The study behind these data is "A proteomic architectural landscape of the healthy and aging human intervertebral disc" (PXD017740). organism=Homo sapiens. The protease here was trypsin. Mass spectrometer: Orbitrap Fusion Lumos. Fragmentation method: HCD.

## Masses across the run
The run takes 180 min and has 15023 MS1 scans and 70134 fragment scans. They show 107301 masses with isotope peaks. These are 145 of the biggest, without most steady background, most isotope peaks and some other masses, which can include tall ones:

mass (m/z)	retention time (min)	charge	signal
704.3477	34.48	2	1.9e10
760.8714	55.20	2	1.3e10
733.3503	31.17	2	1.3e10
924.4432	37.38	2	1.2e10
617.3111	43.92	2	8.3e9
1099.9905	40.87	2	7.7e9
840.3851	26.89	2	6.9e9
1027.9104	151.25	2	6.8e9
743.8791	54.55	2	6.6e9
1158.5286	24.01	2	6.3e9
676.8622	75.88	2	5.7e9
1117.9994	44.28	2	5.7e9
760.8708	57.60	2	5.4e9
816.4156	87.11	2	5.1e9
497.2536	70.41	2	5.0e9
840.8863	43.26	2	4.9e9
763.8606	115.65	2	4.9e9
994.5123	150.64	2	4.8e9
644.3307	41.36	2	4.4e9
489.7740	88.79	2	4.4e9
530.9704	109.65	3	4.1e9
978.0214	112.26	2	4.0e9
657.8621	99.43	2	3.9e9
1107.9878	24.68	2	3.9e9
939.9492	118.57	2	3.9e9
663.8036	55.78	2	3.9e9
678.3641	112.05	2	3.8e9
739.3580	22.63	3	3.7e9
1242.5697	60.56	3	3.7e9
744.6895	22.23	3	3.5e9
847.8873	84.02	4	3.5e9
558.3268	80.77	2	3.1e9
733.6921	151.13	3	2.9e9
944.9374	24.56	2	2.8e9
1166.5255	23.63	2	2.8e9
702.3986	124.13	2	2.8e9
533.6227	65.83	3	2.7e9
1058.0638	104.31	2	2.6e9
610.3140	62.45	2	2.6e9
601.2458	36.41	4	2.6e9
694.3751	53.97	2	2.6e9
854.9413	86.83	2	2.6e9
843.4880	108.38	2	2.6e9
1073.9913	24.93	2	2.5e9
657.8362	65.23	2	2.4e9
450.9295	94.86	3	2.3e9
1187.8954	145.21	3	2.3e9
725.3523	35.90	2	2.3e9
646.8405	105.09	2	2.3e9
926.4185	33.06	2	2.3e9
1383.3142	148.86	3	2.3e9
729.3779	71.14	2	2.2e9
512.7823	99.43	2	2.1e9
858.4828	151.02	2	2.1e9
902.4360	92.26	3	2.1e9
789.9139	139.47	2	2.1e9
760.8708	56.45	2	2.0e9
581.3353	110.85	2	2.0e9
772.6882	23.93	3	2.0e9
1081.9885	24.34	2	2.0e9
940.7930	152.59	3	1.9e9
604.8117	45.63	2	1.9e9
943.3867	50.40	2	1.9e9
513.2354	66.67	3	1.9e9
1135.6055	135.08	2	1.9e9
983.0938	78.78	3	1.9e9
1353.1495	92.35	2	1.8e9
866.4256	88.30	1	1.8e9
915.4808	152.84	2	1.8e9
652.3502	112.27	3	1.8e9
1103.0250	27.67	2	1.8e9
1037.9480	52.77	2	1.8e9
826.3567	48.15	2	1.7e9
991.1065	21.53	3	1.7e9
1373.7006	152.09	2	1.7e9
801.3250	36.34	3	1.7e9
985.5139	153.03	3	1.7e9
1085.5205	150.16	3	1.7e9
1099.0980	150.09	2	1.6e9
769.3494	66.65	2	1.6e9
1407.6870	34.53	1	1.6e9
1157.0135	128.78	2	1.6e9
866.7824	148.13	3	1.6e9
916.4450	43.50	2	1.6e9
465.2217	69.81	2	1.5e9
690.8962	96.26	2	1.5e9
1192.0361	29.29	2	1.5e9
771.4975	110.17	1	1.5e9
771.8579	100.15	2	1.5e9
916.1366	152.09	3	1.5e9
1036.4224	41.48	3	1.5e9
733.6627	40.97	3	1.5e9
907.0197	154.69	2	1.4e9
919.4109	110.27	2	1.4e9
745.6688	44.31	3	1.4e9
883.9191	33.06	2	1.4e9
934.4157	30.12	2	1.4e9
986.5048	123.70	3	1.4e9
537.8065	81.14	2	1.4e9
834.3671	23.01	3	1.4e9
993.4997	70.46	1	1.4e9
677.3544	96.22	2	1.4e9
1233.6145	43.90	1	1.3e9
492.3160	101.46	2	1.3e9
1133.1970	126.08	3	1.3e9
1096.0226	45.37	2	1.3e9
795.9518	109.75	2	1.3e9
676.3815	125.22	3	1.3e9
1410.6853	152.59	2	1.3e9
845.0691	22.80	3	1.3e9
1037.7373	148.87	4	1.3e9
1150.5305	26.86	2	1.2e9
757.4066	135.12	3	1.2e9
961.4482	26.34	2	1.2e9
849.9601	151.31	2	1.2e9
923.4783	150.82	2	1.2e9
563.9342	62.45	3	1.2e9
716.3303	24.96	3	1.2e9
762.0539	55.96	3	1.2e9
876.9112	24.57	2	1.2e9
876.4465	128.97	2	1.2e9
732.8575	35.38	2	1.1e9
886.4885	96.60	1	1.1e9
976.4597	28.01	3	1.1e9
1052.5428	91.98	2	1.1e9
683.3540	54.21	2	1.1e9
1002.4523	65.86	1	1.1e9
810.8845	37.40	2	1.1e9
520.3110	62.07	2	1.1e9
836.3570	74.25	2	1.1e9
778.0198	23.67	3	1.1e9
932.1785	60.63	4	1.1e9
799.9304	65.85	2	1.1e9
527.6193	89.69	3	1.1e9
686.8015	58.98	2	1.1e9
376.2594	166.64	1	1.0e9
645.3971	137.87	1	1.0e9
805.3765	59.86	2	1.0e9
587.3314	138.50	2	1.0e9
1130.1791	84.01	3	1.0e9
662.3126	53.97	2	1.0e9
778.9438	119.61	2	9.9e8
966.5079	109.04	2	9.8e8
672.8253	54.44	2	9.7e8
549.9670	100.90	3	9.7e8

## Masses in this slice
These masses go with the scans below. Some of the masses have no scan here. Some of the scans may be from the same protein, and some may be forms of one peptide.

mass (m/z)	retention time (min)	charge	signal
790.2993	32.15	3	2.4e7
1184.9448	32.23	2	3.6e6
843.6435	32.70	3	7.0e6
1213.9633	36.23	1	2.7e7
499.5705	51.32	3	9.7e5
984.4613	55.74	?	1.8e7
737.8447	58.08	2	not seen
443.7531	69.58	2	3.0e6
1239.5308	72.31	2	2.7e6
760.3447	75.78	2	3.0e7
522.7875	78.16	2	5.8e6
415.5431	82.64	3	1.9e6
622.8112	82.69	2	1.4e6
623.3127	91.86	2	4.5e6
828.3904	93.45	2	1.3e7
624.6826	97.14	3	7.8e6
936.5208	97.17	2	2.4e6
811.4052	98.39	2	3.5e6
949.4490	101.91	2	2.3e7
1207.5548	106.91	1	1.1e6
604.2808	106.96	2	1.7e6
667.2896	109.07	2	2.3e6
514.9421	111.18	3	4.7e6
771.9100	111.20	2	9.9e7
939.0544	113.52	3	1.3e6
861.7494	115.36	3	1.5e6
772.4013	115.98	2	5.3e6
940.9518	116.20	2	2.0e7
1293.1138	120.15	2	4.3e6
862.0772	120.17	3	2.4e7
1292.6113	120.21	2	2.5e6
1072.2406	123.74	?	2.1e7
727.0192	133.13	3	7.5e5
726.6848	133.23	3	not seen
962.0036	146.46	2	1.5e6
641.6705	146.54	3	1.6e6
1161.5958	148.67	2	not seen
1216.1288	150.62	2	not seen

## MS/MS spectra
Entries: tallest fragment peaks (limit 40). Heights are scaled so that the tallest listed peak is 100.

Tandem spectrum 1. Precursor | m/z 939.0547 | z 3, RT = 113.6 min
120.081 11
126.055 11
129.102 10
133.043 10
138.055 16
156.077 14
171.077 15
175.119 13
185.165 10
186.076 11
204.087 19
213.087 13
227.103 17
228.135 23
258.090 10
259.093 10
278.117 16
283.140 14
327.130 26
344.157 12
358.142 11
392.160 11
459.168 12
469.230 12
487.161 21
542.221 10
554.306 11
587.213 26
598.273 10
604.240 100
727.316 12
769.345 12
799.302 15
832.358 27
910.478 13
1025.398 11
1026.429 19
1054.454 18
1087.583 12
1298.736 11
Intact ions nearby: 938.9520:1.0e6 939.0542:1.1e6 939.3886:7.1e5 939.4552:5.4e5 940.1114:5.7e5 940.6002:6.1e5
Matches:
  VQPANN[+0.9840]GSPC[+57.0215]PELEEEAEC[+57.0215]VPDNC[+57.0215]V (0.75)
  VQPAN[+0.9840]NGSPC[+57.0215]PELEEEAEC[+57.0215]VPDNC[+57.0215]V (0.15)
The site of the modification is ambiguous.
From: Spondin-2 (SPON2, Q9BUD6)
Peak annotations (top candidate):
133.043: immonium C(cam)
228.135: b2
278.117: y2
283.140: internal-PAN
327.130: internal-PDN
392.160: y3
469.230: internal-PELE
487.161: internal-PDNC[+57.0215]
542.221: internal-PANN[+0.9840]GS
587.213: y5-NH3
598.273: internal-PELEE
604.240: y5
727.316: internal-PELEEE
769.345: b8
1026.429: b10

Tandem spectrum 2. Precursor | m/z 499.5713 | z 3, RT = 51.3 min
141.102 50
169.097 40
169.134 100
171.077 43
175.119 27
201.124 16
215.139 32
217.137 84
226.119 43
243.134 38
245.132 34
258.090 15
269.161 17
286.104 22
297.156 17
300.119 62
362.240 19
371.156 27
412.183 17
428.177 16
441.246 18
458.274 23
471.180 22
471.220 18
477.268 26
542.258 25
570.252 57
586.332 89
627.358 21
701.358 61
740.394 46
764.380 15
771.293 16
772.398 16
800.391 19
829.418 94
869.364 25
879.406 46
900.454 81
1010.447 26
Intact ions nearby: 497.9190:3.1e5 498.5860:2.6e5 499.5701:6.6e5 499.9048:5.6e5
Matches:
  LMIEMDGTEN[+0.9840]KSK (0.98)
From: Alpha-enolase (ENO1, P06733)
Peak annotations:
217.137: a2
245.132: b2
362.240: y3
477.268: y4
570.252: y10++
764.380: y7
879.406: y8
1010.447: y9

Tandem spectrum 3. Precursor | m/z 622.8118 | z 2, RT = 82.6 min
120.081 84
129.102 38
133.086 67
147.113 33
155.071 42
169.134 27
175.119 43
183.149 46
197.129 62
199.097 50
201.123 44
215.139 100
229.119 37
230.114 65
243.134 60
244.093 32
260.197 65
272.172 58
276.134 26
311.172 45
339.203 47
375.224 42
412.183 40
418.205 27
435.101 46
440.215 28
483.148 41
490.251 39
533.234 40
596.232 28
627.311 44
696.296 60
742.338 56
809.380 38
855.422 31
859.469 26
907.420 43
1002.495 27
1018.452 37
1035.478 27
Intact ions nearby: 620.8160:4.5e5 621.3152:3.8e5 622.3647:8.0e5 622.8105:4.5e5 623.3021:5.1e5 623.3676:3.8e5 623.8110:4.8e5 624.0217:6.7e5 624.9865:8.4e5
Matches:
  ELFLDHN[+0.9840]DLK (0.99)
From: Extracellular matrix protein 2 (ECM2, O94769)
Peak annotations:
120.081: immonium F
129.102: y1-H2O
147.113: y1
215.139: a2
243.134: b2
260.197: y2
375.224: y3
483.148: internal-DHN[+0.9840]D
490.251: y4
627.311: y5
742.338: y6
855.422: y7
1002.495: y8

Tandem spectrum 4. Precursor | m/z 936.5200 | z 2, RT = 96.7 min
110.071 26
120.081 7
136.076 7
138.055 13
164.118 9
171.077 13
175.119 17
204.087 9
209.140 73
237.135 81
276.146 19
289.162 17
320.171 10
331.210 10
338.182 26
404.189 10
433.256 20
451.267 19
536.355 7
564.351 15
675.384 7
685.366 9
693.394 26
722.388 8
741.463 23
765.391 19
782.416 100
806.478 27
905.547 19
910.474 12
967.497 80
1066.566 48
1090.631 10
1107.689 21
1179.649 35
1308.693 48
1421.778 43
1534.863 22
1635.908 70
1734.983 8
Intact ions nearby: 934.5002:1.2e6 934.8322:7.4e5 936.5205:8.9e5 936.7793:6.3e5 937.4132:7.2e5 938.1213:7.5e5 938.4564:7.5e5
Matches:
  HVTIIELVGQPPQEVGR (0.99)
From: Sushi repeat-containing protein SRPX2 (SRPX2, O60687)
Peak annotations:
110.071: immonium H
175.119: y1
209.140: a2
237.135: b2
320.171: b3-H2O
331.210: y3
338.182: b3
433.256: b4-H2O
451.267: b4
536.355: a5
564.351: b5
675.384: b6-H2O
685.366: y6
693.394: b6
765.391: y7-NH3
782.416: y7
806.478: b7
905.547: b8
910.474: y8
967.497: y9
1066.566: y10
1090.631: b10
1179.649: y11
1308.693: y12
1421.778: y13
1534.863: y14
1635.908: y15
1734.983: y16

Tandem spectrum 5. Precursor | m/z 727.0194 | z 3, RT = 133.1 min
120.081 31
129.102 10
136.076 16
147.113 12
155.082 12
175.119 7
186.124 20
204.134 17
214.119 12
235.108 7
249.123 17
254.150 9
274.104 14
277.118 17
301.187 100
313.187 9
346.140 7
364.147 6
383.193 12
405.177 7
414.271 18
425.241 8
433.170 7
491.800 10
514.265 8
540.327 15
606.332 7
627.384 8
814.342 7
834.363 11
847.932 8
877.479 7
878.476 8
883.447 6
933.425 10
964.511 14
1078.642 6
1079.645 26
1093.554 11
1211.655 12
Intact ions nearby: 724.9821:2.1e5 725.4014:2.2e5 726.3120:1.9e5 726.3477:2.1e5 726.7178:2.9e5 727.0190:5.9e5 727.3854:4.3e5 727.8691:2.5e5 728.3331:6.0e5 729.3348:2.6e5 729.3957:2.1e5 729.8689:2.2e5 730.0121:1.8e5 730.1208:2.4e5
Matches:
  FESFSSFPGVESSYNVLPGK as its M+1 isotope (0.99)
From: Extracellular matrix protein 2 (ECM2, O94769)
Peak annotations:
120.081: immonium F
129.102: y1-H2O
136.076: immonium Y
147.113: y1
155.082: internal-PG
186.124: y2-H2O
204.134: y2
214.119: internal-NV
235.108: internal-SF
249.123: a2
254.150: internal-PGV
277.118: b2
301.187: y3
346.140: b3-H2O
364.147: b3
383.193: internal-PGVE
414.271: y4
627.384: y6
814.342: b7-H2O
877.479: y8
878.476: y8 isotope
964.511: y9
1093.554: y10

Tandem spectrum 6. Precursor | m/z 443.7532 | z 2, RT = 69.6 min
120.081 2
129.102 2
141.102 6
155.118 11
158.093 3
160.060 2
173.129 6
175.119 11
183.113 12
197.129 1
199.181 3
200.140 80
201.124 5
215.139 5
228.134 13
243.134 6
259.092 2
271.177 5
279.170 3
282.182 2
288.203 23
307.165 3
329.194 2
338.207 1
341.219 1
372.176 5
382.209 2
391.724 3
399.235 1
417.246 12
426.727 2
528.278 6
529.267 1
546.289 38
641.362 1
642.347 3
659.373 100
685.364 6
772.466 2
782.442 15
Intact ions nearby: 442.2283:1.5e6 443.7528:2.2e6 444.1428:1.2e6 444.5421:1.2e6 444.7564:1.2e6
Matches:
  NIIEELR (0.99)
From: Sushi repeat-containing protein SRPX2 (SRPX2, O60687) (or a close relative)
Peak annotations:
158.093: y1-NH3
175.119: y1
200.140: a2
215.139: internal-IE-CO
228.134: b2
243.134: internal-IE
259.092: internal-EE
271.177: y2-NH3
288.203: y2
341.219: b3
372.176: internal-IEE
399.235: y3-H2O
417.246: y3
528.278: y4-H2O
529.267: y4-NH3
546.289: y4
641.362: y5-H2O
642.347: y5-NH3
659.373: y5

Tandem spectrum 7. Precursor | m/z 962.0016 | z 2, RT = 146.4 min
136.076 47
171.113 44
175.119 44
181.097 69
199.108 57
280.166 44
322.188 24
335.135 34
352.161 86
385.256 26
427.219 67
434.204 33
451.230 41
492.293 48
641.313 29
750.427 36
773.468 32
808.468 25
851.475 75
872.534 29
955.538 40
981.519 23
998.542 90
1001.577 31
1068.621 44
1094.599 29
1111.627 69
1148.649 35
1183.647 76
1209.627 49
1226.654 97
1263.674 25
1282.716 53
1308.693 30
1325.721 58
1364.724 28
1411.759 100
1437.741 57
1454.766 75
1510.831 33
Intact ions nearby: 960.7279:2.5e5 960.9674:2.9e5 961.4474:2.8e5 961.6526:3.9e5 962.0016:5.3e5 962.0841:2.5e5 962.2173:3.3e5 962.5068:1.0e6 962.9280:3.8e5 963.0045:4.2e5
Matches:
  GNPTVEVDLFTSK[+43.0058]GLFR (0.90)
From: Alpha-enolase (ENO1, P06733)
Peak annotations:
171.113: internal-GL
175.119: y1
181.097: internal-PT-H2O
199.108: internal-PT
322.188: y2
352.161: b4-H2O
427.219: internal-PTVE
451.230: b5-H2O
492.293: y4
641.313: internal-PTVEVD
750.427: y6
851.475: y7
981.519: y8-NH3
998.542: y8
1094.599: y9-NH3
1111.627: y9
1209.627: y10-NH3
1226.654: y10
1308.693: y11-NH3
1325.721: y11
1437.741: y12-NH3
1454.766: y12

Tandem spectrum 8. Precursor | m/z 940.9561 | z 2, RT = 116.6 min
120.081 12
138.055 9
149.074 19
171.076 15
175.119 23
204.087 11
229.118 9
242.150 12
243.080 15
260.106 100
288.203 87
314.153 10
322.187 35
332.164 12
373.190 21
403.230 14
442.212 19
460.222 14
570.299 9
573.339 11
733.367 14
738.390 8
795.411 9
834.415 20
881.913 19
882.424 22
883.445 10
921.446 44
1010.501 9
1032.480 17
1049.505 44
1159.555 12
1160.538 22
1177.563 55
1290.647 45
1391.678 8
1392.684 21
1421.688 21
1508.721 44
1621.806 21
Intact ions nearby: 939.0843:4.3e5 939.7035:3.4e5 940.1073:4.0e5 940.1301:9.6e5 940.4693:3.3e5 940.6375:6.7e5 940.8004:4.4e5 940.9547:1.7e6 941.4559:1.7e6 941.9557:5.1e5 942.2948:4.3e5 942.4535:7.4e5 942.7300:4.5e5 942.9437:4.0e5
Matches:
  MQISMLQQSTC[+57.0215]GLDLR (0.99)
From: Sushi repeat-containing protein SRPX2 (SRPX2, O60687)
Peak annotations:
175.119: y1
229.118: internal-LD
242.150: internal-QI
243.080: b2-NH3
260.106: b2
288.203: y2
314.153: internal-ISM-H2O
332.164: internal-ISM
373.190: b3
403.230: y3
442.212: b4-H2O
460.222: b4
573.339: y5
733.367: y6
834.415: y7
921.446: y8
1032.480: y9-NH3
1049.505: y9
1159.555: y10-H2O
1160.538: y10-NH3
1177.563: y10
1290.647: y11
1421.688: y12
1508.721: y13
1621.806: y14

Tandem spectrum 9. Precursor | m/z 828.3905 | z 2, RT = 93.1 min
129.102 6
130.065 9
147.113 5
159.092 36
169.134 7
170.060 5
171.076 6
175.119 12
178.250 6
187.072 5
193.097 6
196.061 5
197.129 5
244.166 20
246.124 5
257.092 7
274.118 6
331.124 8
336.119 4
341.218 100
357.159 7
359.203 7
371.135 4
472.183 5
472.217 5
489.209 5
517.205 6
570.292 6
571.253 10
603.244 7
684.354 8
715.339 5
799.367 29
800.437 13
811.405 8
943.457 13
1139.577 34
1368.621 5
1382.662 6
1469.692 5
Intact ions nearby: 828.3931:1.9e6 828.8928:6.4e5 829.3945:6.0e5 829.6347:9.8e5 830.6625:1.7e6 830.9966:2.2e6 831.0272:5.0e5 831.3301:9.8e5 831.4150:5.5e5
Matches:
  WSGGEPVC[+57.0215]VDIDPPK (0.99)
From: Sushi repeat-containing protein SRPX2 (SRPX2, O60687)
Peak annotations:
129.102: y1-H2O
147.113: y1
159.092: immonium W
169.134: internal-PV-CO
187.072: internal-GE
197.129: internal-PV
244.166: y2
246.124: a2
274.118: b2
331.124: internal-SGGE
341.218: y3
357.159: internal-PVC[+57.0215]
489.209: a5
517.205: b5
570.292: y10++
571.253: internal-PVC[+57.0215]VD
684.354: y6
943.457: y8
1139.577: y10
1382.662: y13
1469.692: y14

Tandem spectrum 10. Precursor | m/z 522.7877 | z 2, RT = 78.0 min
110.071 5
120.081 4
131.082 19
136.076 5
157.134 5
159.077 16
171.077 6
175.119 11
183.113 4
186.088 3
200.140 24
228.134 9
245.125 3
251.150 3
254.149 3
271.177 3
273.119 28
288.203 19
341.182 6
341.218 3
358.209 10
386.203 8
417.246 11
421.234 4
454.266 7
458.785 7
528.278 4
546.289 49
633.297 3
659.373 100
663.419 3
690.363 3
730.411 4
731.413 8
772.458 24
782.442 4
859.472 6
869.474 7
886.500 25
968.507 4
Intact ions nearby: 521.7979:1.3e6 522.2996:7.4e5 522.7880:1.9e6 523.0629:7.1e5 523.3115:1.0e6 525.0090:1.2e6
Relative to scan 6, the neutral mass is about 158.07 Da heavier. Recurring here: scan 6's y1, y2, y3, y4 and y5. Moved by the same mass: scan 6's b2 to 386.203 (b4 here).
Matches:
  SANIIEELR (0.99)
From: Sushi repeat-containing protein SRPX2 (SRPX2, O60687)
Peak annotations:
131.082: a2
159.077: b2
175.119: y1
186.088: internal-AN
200.140: internal-NI-CO
228.134: internal-NI
245.125: a3
271.177: y2-NH3
273.119: b3
288.203: y2
341.218: internal-NII
358.209: a4
386.203: b4
417.246: y3
528.278: y4-H2O
546.289: y4
659.373: y5
772.458: y6
869.474: y7-NH3
886.500: y7

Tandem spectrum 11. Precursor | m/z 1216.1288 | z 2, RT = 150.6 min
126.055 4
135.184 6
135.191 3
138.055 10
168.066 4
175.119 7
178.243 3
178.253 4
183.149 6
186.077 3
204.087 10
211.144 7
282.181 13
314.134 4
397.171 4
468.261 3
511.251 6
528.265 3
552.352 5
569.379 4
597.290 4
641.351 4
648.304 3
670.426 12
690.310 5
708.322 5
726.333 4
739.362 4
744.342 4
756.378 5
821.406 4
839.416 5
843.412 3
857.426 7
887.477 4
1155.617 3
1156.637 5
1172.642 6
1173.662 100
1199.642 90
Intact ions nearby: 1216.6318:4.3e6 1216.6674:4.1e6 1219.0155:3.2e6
Matches:
  IAPLAWINQENLESIDLSYNK (0.60)
From: Extracellular matrix protein 2 (ECM2, O94769), if the peptide is right
Peak annotations:
282.181: b3
511.251: y4
739.362: y6

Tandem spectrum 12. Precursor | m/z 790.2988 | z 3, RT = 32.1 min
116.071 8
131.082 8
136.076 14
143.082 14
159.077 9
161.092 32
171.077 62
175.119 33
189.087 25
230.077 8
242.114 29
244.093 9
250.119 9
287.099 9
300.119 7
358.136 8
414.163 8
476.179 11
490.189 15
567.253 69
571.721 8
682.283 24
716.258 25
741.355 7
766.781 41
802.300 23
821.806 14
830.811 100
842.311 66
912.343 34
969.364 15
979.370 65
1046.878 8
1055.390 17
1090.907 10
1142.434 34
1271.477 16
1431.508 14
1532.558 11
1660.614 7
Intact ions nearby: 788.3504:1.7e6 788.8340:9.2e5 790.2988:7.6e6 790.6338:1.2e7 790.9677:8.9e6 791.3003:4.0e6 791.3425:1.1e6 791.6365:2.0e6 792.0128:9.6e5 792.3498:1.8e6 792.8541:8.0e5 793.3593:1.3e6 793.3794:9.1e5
Matches:
  TSAGDNYGATC[+57.0215]EYHC[+57.0215]DGGYDR (0.99)
From: Sushi repeat-containing protein SRPX2 (SRPX2, O60687)
Peak annotations:
131.082: internal-SA-CO
136.076: immonium Y
159.077: internal-SA
161.092: a2
171.077: b2-H2O
175.119: y1
189.087: b2
230.077: internal-DN
242.114: b3-H2O
244.093: internal-AGD
287.099: internal-GDN
358.136: internal-AGDN
414.163: b5-H2O
490.189: y8++
567.253: y5
571.721: y9++
682.283: y6
716.258: y11++
766.781: y12++
802.300: y13++
821.806: y14-H2O++
830.811: y14++
842.311: y7
912.343: y15++
969.364: y16++
979.370: y8
1046.878: y18-NH3++
1055.390: y18++
1090.907: y19++
1142.434: y9
1271.477: y10
1431.508: y11
1532.558: y12
1660.614: y14

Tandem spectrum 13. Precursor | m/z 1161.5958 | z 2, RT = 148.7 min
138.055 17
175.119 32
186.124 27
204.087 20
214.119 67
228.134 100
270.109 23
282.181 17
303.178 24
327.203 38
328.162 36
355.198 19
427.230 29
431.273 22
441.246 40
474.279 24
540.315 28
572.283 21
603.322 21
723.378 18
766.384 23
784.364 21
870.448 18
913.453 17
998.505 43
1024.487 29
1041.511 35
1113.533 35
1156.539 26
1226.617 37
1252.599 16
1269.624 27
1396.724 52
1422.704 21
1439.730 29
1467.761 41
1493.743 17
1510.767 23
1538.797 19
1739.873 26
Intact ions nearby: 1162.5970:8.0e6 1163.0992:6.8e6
Matches:
  INVNVNSAAGLLDQFYEK[+43.0058]QR (0.40)
From: Sushi repeat-containing protein SRPX2 (SRPX2, O60687), if the peptide is right
Peak annotations:
175.119: y1
186.124: internal-NV-CO
214.119: internal-NV
228.134: b2
303.178: y2
327.203: b3
328.162: internal-NVN
427.230: internal-NVNV
441.246: b4
474.279: y3
540.315: b5
603.322: y4
723.378: b7-H2O
766.384: y5
913.453: y6
998.505: y17++
1024.487: y7-NH3
1041.511: y7
1156.539: y8
1252.599: y9-NH3
1269.624: y9
1422.704: y11-NH3
1439.730: y11
1493.743: y12-NH3
1510.767: y12
1538.797: b15-H2O

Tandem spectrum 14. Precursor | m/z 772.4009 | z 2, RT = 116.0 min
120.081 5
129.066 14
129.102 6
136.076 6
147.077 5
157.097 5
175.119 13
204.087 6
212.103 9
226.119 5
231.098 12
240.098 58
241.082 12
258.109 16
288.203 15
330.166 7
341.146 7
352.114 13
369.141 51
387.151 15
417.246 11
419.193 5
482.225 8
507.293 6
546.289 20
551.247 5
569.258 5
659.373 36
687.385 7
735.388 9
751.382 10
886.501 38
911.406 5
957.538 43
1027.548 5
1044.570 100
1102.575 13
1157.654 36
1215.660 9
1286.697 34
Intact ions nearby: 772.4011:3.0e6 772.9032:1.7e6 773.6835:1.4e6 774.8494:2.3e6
Against scan 10, the neutral mass is about 499.23 Da heavier. The peaks in common include that scan's y1, y2, y3, y4, y5 and y7.
Matches:
  EQQ[+0.9840]LSANIIEELR (0.99)
From: Sushi repeat-containing protein SRPX2 (SRPX2, O60687)
Peak annotations:
175.119: y1
240.098: b2-H2O
241.082: b2-NH3
258.109: b2
288.203: y2
330.166: internal-Q[+0.9840]LS
369.141: b3-H2O
387.151: b3
417.246: y3
482.225: b4-H2O
546.289: y4
569.258: b5-H2O
659.373: y5
886.501: y7
957.538: y8
1027.548: y9-NH3
1044.570: y9
1157.654: y10
1286.697: y11

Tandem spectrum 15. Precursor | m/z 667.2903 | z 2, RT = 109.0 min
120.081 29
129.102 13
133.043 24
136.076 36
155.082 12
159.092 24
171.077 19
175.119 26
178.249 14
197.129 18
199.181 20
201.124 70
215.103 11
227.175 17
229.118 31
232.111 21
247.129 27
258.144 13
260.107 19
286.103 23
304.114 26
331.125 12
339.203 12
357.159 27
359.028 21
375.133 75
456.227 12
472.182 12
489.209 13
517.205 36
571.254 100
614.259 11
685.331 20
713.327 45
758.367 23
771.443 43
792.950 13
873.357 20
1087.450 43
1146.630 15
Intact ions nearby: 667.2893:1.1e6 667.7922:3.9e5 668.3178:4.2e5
Matches:
  WSGGEPVC[+57.0215]VDID (0.85)
From: Sushi repeat-containing protein SRPX2 (SRPX2, O60687)
Peak annotations:
133.043: immonium C(cam)
159.092: immonium W
229.118: y2-H2O
247.129: y2
331.125: internal-SGGE
357.159: internal-PVC[+57.0215]
375.133: internal-C[+57.0215]VD
456.227: internal-PVC[+57.0215]V
489.209: a5
517.205: b5
571.254: internal-PVC[+57.0215]VD
614.259: b6
685.331: a7
713.327: b7
873.357: b8
1087.450: b10

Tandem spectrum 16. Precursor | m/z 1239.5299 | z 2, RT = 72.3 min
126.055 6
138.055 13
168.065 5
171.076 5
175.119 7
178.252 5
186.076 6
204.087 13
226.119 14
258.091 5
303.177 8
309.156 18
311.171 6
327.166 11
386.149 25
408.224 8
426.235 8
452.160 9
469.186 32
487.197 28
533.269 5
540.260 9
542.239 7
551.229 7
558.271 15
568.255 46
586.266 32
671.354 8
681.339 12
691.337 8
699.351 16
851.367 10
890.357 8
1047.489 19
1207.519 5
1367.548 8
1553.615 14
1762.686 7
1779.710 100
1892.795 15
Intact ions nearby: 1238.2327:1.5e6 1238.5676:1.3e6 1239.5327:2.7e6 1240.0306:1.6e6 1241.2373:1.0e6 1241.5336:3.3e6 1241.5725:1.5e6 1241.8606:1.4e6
Matches:
  C[+57.0215]PQTVIPEGEC[+57.0215]C[+57.0215]PVC[+57.0215]SATEQR (0.99)
From: a variant or close relative of Extracellular matrix protein 2 (ECM2, O94769)
Peak annotations:
175.119: y1
226.119: internal-PQ
258.091: b2
303.177: y2
309.156: internal-PQT-H2O
327.166: internal-PQT
386.149: b3
426.235: internal-PQTV
469.186: b4-H2O
487.197: b4
533.269: y4
558.271: a5
568.255: b5-H2O
586.266: b5
671.354: a6
681.339: b6-H2O
691.337: y6
699.351: b6
851.367: y7
890.357: y15++
1047.489: y9
1207.519: y10
1367.548: y11
1553.615: y13
1762.686: y15-NH3
1779.710: y15
1892.795: y16

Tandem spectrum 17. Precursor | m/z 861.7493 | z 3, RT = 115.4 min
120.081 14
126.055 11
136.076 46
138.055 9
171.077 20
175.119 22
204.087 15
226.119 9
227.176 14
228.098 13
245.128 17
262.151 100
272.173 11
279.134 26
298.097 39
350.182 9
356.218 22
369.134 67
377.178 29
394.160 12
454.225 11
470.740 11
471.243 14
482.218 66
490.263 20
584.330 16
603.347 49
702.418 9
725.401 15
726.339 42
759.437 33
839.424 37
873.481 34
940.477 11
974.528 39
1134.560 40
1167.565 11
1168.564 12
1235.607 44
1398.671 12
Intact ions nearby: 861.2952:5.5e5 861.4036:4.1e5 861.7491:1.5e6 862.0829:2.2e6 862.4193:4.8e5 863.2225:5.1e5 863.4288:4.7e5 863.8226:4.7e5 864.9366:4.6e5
Matches:
  C[+57.0215]HALPFITSGTYTC[+57.0215]TNGVLLDSR (0.99)
From: Sushi repeat-containing protein SRPX2 (SRPX2, O60687)
Peak annotations:
120.081: immonium F
136.076: immonium Y
175.119: y1
227.176: internal-LL
245.128: internal-PF
262.151: y2
298.097: b2
369.134: b3
377.178: y3
454.225: a4
470.740: b8++
482.218: b4
490.263: y4
603.347: y5
702.418: y6
726.339: b6
759.437: y7
839.424: b7
873.481: y8
940.477: b8
974.528: y9
1134.560: y10
1167.565: b11-H2O
1168.564: b11-H2O isotope
1235.607: y11
1398.671: y12

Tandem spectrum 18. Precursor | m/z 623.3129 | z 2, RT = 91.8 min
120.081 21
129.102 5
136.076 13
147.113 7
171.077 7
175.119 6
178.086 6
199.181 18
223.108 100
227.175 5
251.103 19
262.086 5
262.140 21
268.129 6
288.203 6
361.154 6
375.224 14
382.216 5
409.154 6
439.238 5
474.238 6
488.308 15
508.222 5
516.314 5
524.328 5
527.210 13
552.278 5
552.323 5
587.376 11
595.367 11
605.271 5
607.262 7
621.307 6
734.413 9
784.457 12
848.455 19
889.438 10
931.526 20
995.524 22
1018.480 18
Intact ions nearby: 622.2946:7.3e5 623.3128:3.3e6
Matches:
  SYFNM[+15.9949]VLIDK (0.99)
From: Sushi repeat-containing protein SRPX2 (SRPX2, O60687)
Peak annotations:
120.081: immonium F
129.102: y1-H2O
136.076: immonium Y
147.113: y1
199.181: internal-LI-CO
223.108: a2
227.175: internal-LI
251.103: b2
262.086: internal-NM[+15.9949]
262.140: y2
361.154: internal-NM[+15.9949]V
375.224: y3
409.154: internal-FNM[+15.9949]
474.238: internal-NM[+15.9949]VL
488.308: y4
508.222: internal-FNM[+15.9949]V
587.376: y5
734.413: y6
784.457: y7-CH4SO
848.455: y7
931.526: y8-CH4SO
995.524: y8

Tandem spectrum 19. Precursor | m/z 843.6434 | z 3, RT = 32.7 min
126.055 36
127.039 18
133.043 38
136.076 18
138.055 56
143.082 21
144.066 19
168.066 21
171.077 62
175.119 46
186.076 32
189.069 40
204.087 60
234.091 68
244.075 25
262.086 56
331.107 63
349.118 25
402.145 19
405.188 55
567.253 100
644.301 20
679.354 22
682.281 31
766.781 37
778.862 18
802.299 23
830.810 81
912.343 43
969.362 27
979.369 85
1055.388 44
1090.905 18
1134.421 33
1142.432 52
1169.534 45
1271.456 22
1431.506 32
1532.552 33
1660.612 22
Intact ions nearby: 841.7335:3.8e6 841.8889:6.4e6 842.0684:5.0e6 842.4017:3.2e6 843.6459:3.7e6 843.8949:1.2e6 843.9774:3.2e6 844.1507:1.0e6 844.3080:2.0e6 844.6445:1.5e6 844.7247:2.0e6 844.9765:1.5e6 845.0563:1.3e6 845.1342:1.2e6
Compared with scan 12, this peptide measures about 160.03 Da heavier. Recurring here: scan 12's y12++, y13++, y14, y14++, y15++, y16++, y18++ and y19++. Shifted by that mass: scan 12's b2 to 349.118 (b3 here).
Matches:
  C[+57.0215]TSAGDNYGATC[+57.0215]EYHC[+57.0215]DGGYDR (0.99)
From: Sushi repeat-containing protein SRPX2 (SRPX2, O60687)
Peak annotations:
133.043: a1
136.076: immonium Y
175.119: y1
234.091: a2
244.075: b2-H2O
262.086: b2
331.107: b3-H2O
349.118: b3
402.145: b4-H2O
567.253: y5
682.281: y6
766.781: y12++
802.299: y13++
830.810: y14++
912.343: y15++
969.362: y16++
979.369: y8
1055.388: y18++
1090.905: y19++
1134.421: y20++
1142.432: y9
1431.506: y11
1532.552: y12
1660.612: y14

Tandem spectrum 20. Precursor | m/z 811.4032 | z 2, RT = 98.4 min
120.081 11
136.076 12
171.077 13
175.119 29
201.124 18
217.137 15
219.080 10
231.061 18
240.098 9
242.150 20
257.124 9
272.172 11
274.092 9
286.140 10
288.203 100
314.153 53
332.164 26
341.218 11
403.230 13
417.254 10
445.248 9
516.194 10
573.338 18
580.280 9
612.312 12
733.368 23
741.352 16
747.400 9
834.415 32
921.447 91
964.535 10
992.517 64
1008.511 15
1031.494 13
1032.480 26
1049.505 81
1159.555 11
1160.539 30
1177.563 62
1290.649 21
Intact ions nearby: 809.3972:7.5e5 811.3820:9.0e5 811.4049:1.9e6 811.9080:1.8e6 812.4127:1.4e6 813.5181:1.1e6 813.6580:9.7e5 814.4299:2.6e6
Relative to scan 8, the neutral mass is about 259.11 Da lighter. Shared peaks include that scan's y3, y5, y6, y7, y8, y9, y10 and y11.
Matches:
  ISMLQQSTC[+57.0215]GLDLR (0.99)
From: Sushi repeat-containing protein SRPX2 (SRPX2, O60687)
Peak annotations:
175.119: y1
201.124: b2
219.080: internal-SM
242.150: internal-LQ
257.124: internal-QQ
286.140: internal-GLD
288.203: y2
314.153: b3-H2O
332.164: b3
403.230: y3
417.254: a4
445.248: b4
573.338: y5
580.280: y10-H2O++
733.368: y6
834.415: y7
921.447: y8
1031.494: y9-H2O
1032.480: y9-NH3
1049.505: y9
1159.555: y10-H2O
1160.539: y10-NH3
1177.563: y10
1290.649: y11

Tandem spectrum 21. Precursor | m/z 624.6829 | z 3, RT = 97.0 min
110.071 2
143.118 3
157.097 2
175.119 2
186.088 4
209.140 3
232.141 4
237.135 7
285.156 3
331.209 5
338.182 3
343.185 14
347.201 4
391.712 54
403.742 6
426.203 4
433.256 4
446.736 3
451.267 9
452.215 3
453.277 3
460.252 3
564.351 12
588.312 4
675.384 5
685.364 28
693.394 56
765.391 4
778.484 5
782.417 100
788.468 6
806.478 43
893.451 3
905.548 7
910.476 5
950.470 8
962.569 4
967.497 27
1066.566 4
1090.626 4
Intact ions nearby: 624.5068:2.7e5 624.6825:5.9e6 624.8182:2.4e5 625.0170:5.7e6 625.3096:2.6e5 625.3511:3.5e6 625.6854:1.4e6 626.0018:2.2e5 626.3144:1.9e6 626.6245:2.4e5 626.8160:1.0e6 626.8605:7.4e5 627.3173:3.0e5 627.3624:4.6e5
The same neutral mass as scan 4, at another charge and at about the same time. Shared peaks include that scan's b10, y1, y3, y6, y7, y8, y9 and y10.
Matches:
  HVTIIELVGQPPQEVGR (0.99)
From: Sushi repeat-containing protein SRPX2 (SRPX2, O60687)
Peak annotations:
110.071: immonium H
157.097: internal-VG
175.119: y1
186.088: internal-GQ
209.140: a2
232.141: y2
237.135: b2
285.156: internal-VGQ
331.209: y3
338.182: b3
343.185: y6++
347.201: b6++
391.712: y7++
403.742: b7++
433.256: b4-H2O
446.736: y8-H2O++
451.267: b4
452.215: internal-PPQE
453.277: b8++
460.252: y4
564.351: b5
588.312: y5
675.384: b6-H2O
685.364: y6
693.394: b6
765.391: y7-NH3
778.484: a7
782.417: y7
788.468: b7-H2O
806.478: b7
893.451: y8-NH3
905.548: b8
910.476: y8
950.470: y9-NH3
962.569: b9
967.497: y9
1066.566: y10
1090.626: b10

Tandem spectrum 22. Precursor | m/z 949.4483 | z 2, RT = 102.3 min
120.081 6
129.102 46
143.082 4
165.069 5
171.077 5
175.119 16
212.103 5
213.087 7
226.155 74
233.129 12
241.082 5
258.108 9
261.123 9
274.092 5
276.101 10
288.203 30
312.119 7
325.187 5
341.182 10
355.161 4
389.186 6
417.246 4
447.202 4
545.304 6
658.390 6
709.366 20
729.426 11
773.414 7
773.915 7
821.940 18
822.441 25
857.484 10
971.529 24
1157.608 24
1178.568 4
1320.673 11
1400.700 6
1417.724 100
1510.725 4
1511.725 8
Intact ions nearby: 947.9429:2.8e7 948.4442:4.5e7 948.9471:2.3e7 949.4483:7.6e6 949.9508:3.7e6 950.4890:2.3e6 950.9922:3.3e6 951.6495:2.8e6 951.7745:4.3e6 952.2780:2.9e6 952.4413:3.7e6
Matches: no reliable match

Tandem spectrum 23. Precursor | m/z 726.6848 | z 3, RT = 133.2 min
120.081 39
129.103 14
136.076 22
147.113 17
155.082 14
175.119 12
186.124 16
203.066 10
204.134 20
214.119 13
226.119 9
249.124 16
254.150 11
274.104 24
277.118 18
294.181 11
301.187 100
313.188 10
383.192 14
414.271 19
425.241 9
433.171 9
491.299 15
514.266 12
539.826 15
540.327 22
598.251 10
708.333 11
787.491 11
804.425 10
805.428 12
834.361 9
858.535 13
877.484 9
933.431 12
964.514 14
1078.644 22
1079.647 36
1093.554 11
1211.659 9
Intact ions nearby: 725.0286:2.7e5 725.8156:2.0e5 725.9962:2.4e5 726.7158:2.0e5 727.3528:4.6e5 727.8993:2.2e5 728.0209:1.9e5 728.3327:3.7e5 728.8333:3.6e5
Matches:
  FESFSSFPGVESSYNVLPGK (0.90)
From: Extracellular matrix protein 2 (ECM2, O94769)
Peak annotations:
120.081: immonium F
129.103: y1-H2O
136.076: immonium Y
147.113: y1
155.082: internal-PG
186.124: y2-H2O
204.134: y2
214.119: internal-NV
249.124: a2
254.150: internal-PGV
277.118: b2
301.187: y3
383.192: internal-PGVE
414.271: y4
598.251: b5
877.484: y8
964.514: y9
1093.554: y10

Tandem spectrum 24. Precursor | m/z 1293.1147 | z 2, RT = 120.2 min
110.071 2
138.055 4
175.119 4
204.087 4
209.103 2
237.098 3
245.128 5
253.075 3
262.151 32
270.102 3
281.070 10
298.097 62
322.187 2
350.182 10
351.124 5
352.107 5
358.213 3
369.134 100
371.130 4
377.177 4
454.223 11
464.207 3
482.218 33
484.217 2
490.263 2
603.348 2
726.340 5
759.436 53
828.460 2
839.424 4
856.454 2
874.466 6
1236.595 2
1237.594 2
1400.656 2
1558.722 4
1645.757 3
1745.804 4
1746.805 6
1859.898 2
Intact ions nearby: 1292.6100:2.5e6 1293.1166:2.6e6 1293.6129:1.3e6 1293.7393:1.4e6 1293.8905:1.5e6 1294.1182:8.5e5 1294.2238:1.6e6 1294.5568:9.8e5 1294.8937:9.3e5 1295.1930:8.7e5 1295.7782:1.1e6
Matches:
  C[+57.0215]HALPFITSGTYTC[+57.0215]TN[+0.9840]GVLLDSR as its M+1 isotope (0.90)
From: Sushi repeat-containing protein SRPX2 (SRPX2, O60687)
Peak annotations:
110.071: immonium H
175.119: y1
209.103: internal-HA
245.128: y2-NH3
262.151: y2
270.102: a2
298.097: b2
322.187: internal-HAL
351.124: b3-H2O
358.213: internal-LPF
369.134: b3
377.177: y3
454.223: a4
464.207: b4-H2O
482.218: b4
490.263: y4
603.348: y5
726.340: b6
759.436: y7
839.424: b7
856.454: y8-H2O
874.466: y8
1236.595: y11
1237.594: y11 isotope
1745.804: y16
1746.805: y16 isotope

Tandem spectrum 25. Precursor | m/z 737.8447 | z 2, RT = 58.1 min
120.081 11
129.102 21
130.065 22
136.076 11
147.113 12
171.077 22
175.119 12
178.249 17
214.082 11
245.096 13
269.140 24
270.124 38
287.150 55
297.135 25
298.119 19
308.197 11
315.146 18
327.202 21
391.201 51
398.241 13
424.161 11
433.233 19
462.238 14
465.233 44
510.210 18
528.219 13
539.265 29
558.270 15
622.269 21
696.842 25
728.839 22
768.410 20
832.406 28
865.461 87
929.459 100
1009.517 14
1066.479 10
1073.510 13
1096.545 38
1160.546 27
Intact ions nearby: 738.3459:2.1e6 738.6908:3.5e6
Matches:
  QWSGSPPIC[+57.0215]APM[+15.9949]K (0.99)
From: Sushi repeat-containing protein SRPX2 (SRPX2, O60687)
Peak annotations:
129.102: y1-H2O
147.113: y1
245.096: internal-PM[+15.9949]
287.150: a2
297.135: b2-H2O
298.119: b2-NH3
308.197: internal-PPI
315.146: b2
327.202: y3-CH4SO
391.201: y3
398.241: y4-CH4SO
433.233: y8-CH4SO++
462.238: y4
465.233: y8++
528.219: b5-H2O
539.265: internal-PPIC[+57.0215]A
558.270: y5-CH4SO
622.269: y5
728.839: parent-H2O++
768.410: y7-CH4SO
832.406: y7
865.461: y8-CH4SO
929.459: y8
1009.517: y10-CH4SO
1066.479: b10-H2O
1073.510: y10
1096.545: y11-CH4SO
1160.546: y11

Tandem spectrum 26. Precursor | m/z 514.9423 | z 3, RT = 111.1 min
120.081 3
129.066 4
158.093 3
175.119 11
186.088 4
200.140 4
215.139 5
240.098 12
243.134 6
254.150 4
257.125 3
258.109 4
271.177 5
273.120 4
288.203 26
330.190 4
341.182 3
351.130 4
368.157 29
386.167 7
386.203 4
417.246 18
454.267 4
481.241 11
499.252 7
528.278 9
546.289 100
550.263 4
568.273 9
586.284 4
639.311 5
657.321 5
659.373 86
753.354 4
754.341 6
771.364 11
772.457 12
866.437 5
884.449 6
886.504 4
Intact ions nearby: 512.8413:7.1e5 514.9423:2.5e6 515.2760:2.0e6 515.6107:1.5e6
Relative to scan 14, this peptide measures about 0.98 Da lighter. Recurring here: that scan's b2, y1, y2, y3, y4, y5 and y7. Shifted by that mass: that scan's b3 to 386.167.
Matches:
  EQQLSANIIEELR (0.99)
From: Sushi repeat-containing protein SRPX2 (SRPX2, O60687)
Peak annotations:
158.093: y1-NH3
175.119: y1
186.088: internal-AN
215.139: internal-IE-CO
240.098: b2-H2O
243.134: internal-IE
257.125: internal-QQ
258.109: b2
271.177: y2-NH3
273.120: internal-SAN
288.203: y2
330.190: y5++
368.157: b3-H2O
386.167: b3
386.203: internal-LSAN
417.246: y3
481.241: b4-H2O
499.252: b4
528.278: y4-H2O
546.289: y4
568.273: b5-H2O
586.284: b5
639.311: b6-H2O
657.321: b6
659.373: y5
753.354: b7-H2O
754.341: b7-NH3
771.364: b7
772.457: y6
866.437: b8-H2O
884.449: b8
886.504: y7

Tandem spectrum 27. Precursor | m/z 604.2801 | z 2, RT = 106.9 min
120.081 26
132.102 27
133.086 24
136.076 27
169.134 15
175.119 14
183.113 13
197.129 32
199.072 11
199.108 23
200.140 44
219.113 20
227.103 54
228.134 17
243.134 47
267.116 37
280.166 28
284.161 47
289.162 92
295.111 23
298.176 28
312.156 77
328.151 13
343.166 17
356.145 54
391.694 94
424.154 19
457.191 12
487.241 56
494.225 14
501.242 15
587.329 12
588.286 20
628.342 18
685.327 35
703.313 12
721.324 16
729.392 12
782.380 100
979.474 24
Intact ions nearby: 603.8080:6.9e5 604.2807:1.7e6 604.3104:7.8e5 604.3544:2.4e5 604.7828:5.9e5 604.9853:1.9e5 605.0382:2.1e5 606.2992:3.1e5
Matches:
  YMEPVTPEEI (0.99)
From: Sushi repeat-containing protein SRPX2 (SRPX2, O60687)
Peak annotations:
132.102: y1
136.076: immonium Y
243.134: y2-H2O
267.116: a2
280.166: internal-PVT-H2O
295.111: b2
298.176: internal-PVT
328.151: internal-TPE
356.145: internal-PEE
424.154: b3
457.191: internal-TPEE
487.241: y4
588.286: y5
703.313: b6-H2O
721.324: b6

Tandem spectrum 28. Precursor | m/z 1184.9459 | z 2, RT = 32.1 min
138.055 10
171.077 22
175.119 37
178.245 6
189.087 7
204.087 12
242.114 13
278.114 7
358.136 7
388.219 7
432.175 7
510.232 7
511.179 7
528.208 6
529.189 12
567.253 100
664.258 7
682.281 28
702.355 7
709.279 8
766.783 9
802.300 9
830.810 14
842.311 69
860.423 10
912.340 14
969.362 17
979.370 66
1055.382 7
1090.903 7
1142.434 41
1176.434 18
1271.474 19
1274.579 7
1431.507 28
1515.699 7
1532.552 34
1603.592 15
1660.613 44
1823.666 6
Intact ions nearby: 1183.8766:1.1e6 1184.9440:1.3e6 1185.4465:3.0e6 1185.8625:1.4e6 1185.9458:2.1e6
Same neutral mass as scan 12, in a different charge state and at about the same time. Shared peaks include that scan's y12++, y13++, y14, y14++, y15++, y16++, y18++ and y19++.
Matches:
  TSAGDNYGATC[+57.0215]EYHC[+57.0215]DGGYDR (0.99)
From: Sushi repeat-containing protein SRPX2 (SRPX2, O60687)
Peak annotations:
171.077: b2-H2O
175.119: y1
189.087: b2
242.114: b3-H2O
278.114: internal-NY
358.136: internal-AGDN
432.175: b5
510.232: y4
528.208: b6-H2O
529.189: b6-NH3
567.253: y5
682.281: y6
709.279: b7
766.783: y12++
802.300: y13++
830.810: y14++
842.311: y7
912.340: y15++
969.362: y16++
979.370: y8
1055.382: y18++
1090.903: y19++
1142.434: y9
1176.434: parent-NH3++
1271.474: y10
1431.507: y11
1532.552: y12
1603.592: y13
1660.613: y14
1823.666: y15

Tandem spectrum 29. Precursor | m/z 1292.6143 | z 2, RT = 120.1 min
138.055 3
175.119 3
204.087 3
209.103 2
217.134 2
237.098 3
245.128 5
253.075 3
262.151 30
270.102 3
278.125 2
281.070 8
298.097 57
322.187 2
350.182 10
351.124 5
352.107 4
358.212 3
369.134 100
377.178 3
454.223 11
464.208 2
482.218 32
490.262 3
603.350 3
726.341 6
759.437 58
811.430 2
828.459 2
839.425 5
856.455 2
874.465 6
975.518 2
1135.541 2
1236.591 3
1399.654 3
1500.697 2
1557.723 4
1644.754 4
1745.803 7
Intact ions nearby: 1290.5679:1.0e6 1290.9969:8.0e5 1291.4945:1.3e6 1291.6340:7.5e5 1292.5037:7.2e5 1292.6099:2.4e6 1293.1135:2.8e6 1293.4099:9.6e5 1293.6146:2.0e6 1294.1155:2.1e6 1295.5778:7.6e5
Against scan 17, this peptide measures about 0.99 Da heavier. The peaks in common include scan 17's b6, b7, y1, y2, y3, y4, y5 and y7. Moved by the same mass: scan 17's y8 to 874.465, y9 to 975.518, y10 to 1135.541, y11 to 1236.591, y12 to 1399.654.
Matches:
  C[+57.0215]HALPFITSGTYTC[+57.0215]TN[+0.9840]GVLLDSR (0.99)
From: Sushi repeat-containing protein SRPX2 (SRPX2, O60687)
Peak annotations:
175.119: y1
209.103: internal-HA
217.134: internal-PF-CO
245.128: internal-PF
262.151: y2
270.102: a2
298.097: b2
322.187: internal-HAL
351.124: b3-H2O
358.212: internal-LPF
369.134: b3
377.178: y3
454.223: a4
464.208: b4-H2O
482.218: b4
490.262: y4
603.350: y5
726.341: b6
759.437: y7
811.430: a7
839.425: b7
856.455: y8-H2O
874.465: y8
975.518: y9
1135.541: y10
1236.591: y11
1399.654: y12
1500.697: y13
1557.723: y14
1644.754: y15
1745.803: y16

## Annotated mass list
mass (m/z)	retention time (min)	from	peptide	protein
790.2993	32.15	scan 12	TSAGDNYGATC[+57.0215]EYHC[+57.0215]DGGYDR	SRPX2
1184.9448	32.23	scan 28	TSAGDNYGATC[+57.0215]EYHC[+57.0215]DGGYDR	SRPX2
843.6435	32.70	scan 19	C[+57.0215]TSAGDNYGATC[+57.0215]EYHC[+57.0215]DGGYDR	SRPX2
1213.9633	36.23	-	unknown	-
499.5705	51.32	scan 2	LMIEMDGTEN[+0.9840]KSK	ENO1
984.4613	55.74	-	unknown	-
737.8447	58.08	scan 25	QWSGSPPIC[+57.0215]APM[+15.9949]K	SRPX2
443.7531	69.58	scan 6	NIIEELR	SRPX2 (or a close relative)
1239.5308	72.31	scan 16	C[+57.0215]PQTVIPEGEC[+57.0215]C[+57.0215]PVC[+57.0215]SATEQR	a variant or close relative of ECM2
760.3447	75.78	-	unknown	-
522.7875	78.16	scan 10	SANIIEELR	SRPX2
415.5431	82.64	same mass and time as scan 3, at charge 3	ELFLDHN[+0.9840]DLK	ECM2
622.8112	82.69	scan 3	ELFLDHN[+0.9840]DLK	ECM2
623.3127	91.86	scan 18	SYFNM[+15.9949]VLIDK	SRPX2
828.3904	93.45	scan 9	WSGGEPVC[+57.0215]VDIDPPK	SRPX2
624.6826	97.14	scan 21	HVTIIELVGQPPQEVGR	SRPX2
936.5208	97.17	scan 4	HVTIIELVGQPPQEVGR	SRPX2
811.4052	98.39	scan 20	ISMLQQSTC[+57.0215]GLDLR	SRPX2
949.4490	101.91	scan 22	unknown	-
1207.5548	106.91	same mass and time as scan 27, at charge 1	YMEPVTPEEI	SRPX2
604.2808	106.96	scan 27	YMEPVTPEEI	SRPX2
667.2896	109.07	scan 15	WSGGEPVC[+57.0215]VDID	SRPX2
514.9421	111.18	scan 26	EQQLSANIIEELR	SRPX2
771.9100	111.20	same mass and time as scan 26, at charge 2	EQQLSANIIEELR	SRPX2
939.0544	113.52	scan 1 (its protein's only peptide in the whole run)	VQPANN[+0.9840]GSPC[+57.0215]PELEEEAEC[+57.0215]VPDNC[+57.0215]V (site uncertain)	SPON2 (rests on one peptide)
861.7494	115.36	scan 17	C[+57.0215]HALPFITSGTYTC[+57.0215]TNGVLLDSR	SRPX2
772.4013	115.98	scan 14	EQQ[+0.9840]LSANIIEELR	SRPX2
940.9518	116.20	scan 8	MQISMLQQSTC[+57.0215]GLDLR	SRPX2
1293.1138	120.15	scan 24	C[+57.0215]HALPFITSGTYTC[+57.0215]TN[+0.9840]GVLLDSR as its M+1 isotope	SRPX2
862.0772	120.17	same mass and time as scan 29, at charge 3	C[+57.0215]HALPFITSGTYTC[+57.0215]TN[+0.9840]GVLLDSR	SRPX2
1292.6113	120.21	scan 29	C[+57.0215]HALPFITSGTYTC[+57.0215]TN[+0.9840]GVLLDSR	SRPX2
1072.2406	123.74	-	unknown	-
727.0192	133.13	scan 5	FESFSSFPGVESSYNVLPGK as its M+1 isotope	ECM2
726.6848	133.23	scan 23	FESFSSFPGVESSYNVLPGK	ECM2
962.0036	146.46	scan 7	GNPTVEVDLFTSK[+43.0058]GLFR	ENO1
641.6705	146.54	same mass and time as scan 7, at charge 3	GNPTVEVDLFTSK[+43.0058]GLFR	ENO1
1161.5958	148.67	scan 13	INVNVNSAAGLLDQFYEK[+43.0058]QR (only a guess)	SRPX2, if the peptide is right
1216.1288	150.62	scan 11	IAPLAWINQENLESIDLSYNK (uncertain)	ECM2, if the peptide is right

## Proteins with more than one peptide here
- Scans 2 and 7: 2 peptides of Alpha-enolase (ENO1, P06733). These scans cover residues 16-32 and 93-105 of its 434 residues.
- Scans 3, 5, 16 and 23: 3 peptides of Extracellular matrix protein 2 (ECM2, O94769) or of its close relatives. Scan 11 may belong here too.
- Scans 4, 6, 8, 9, 10, 12, 14, 15, 17, 18, 19, 20, 21, 24, 25, 26, 27, 28 and 29: 14 peptides of Sushi repeat-containing protein SRPX2 (SRPX2, O60687). These scans cover residues 122-144, 169-183, 277-298, 311-323, 359-391, 394-406, 414-423 and 431-440 of its 465 residues. 1 of the peptides could also come from a close relative. Scan 13 may belong here too.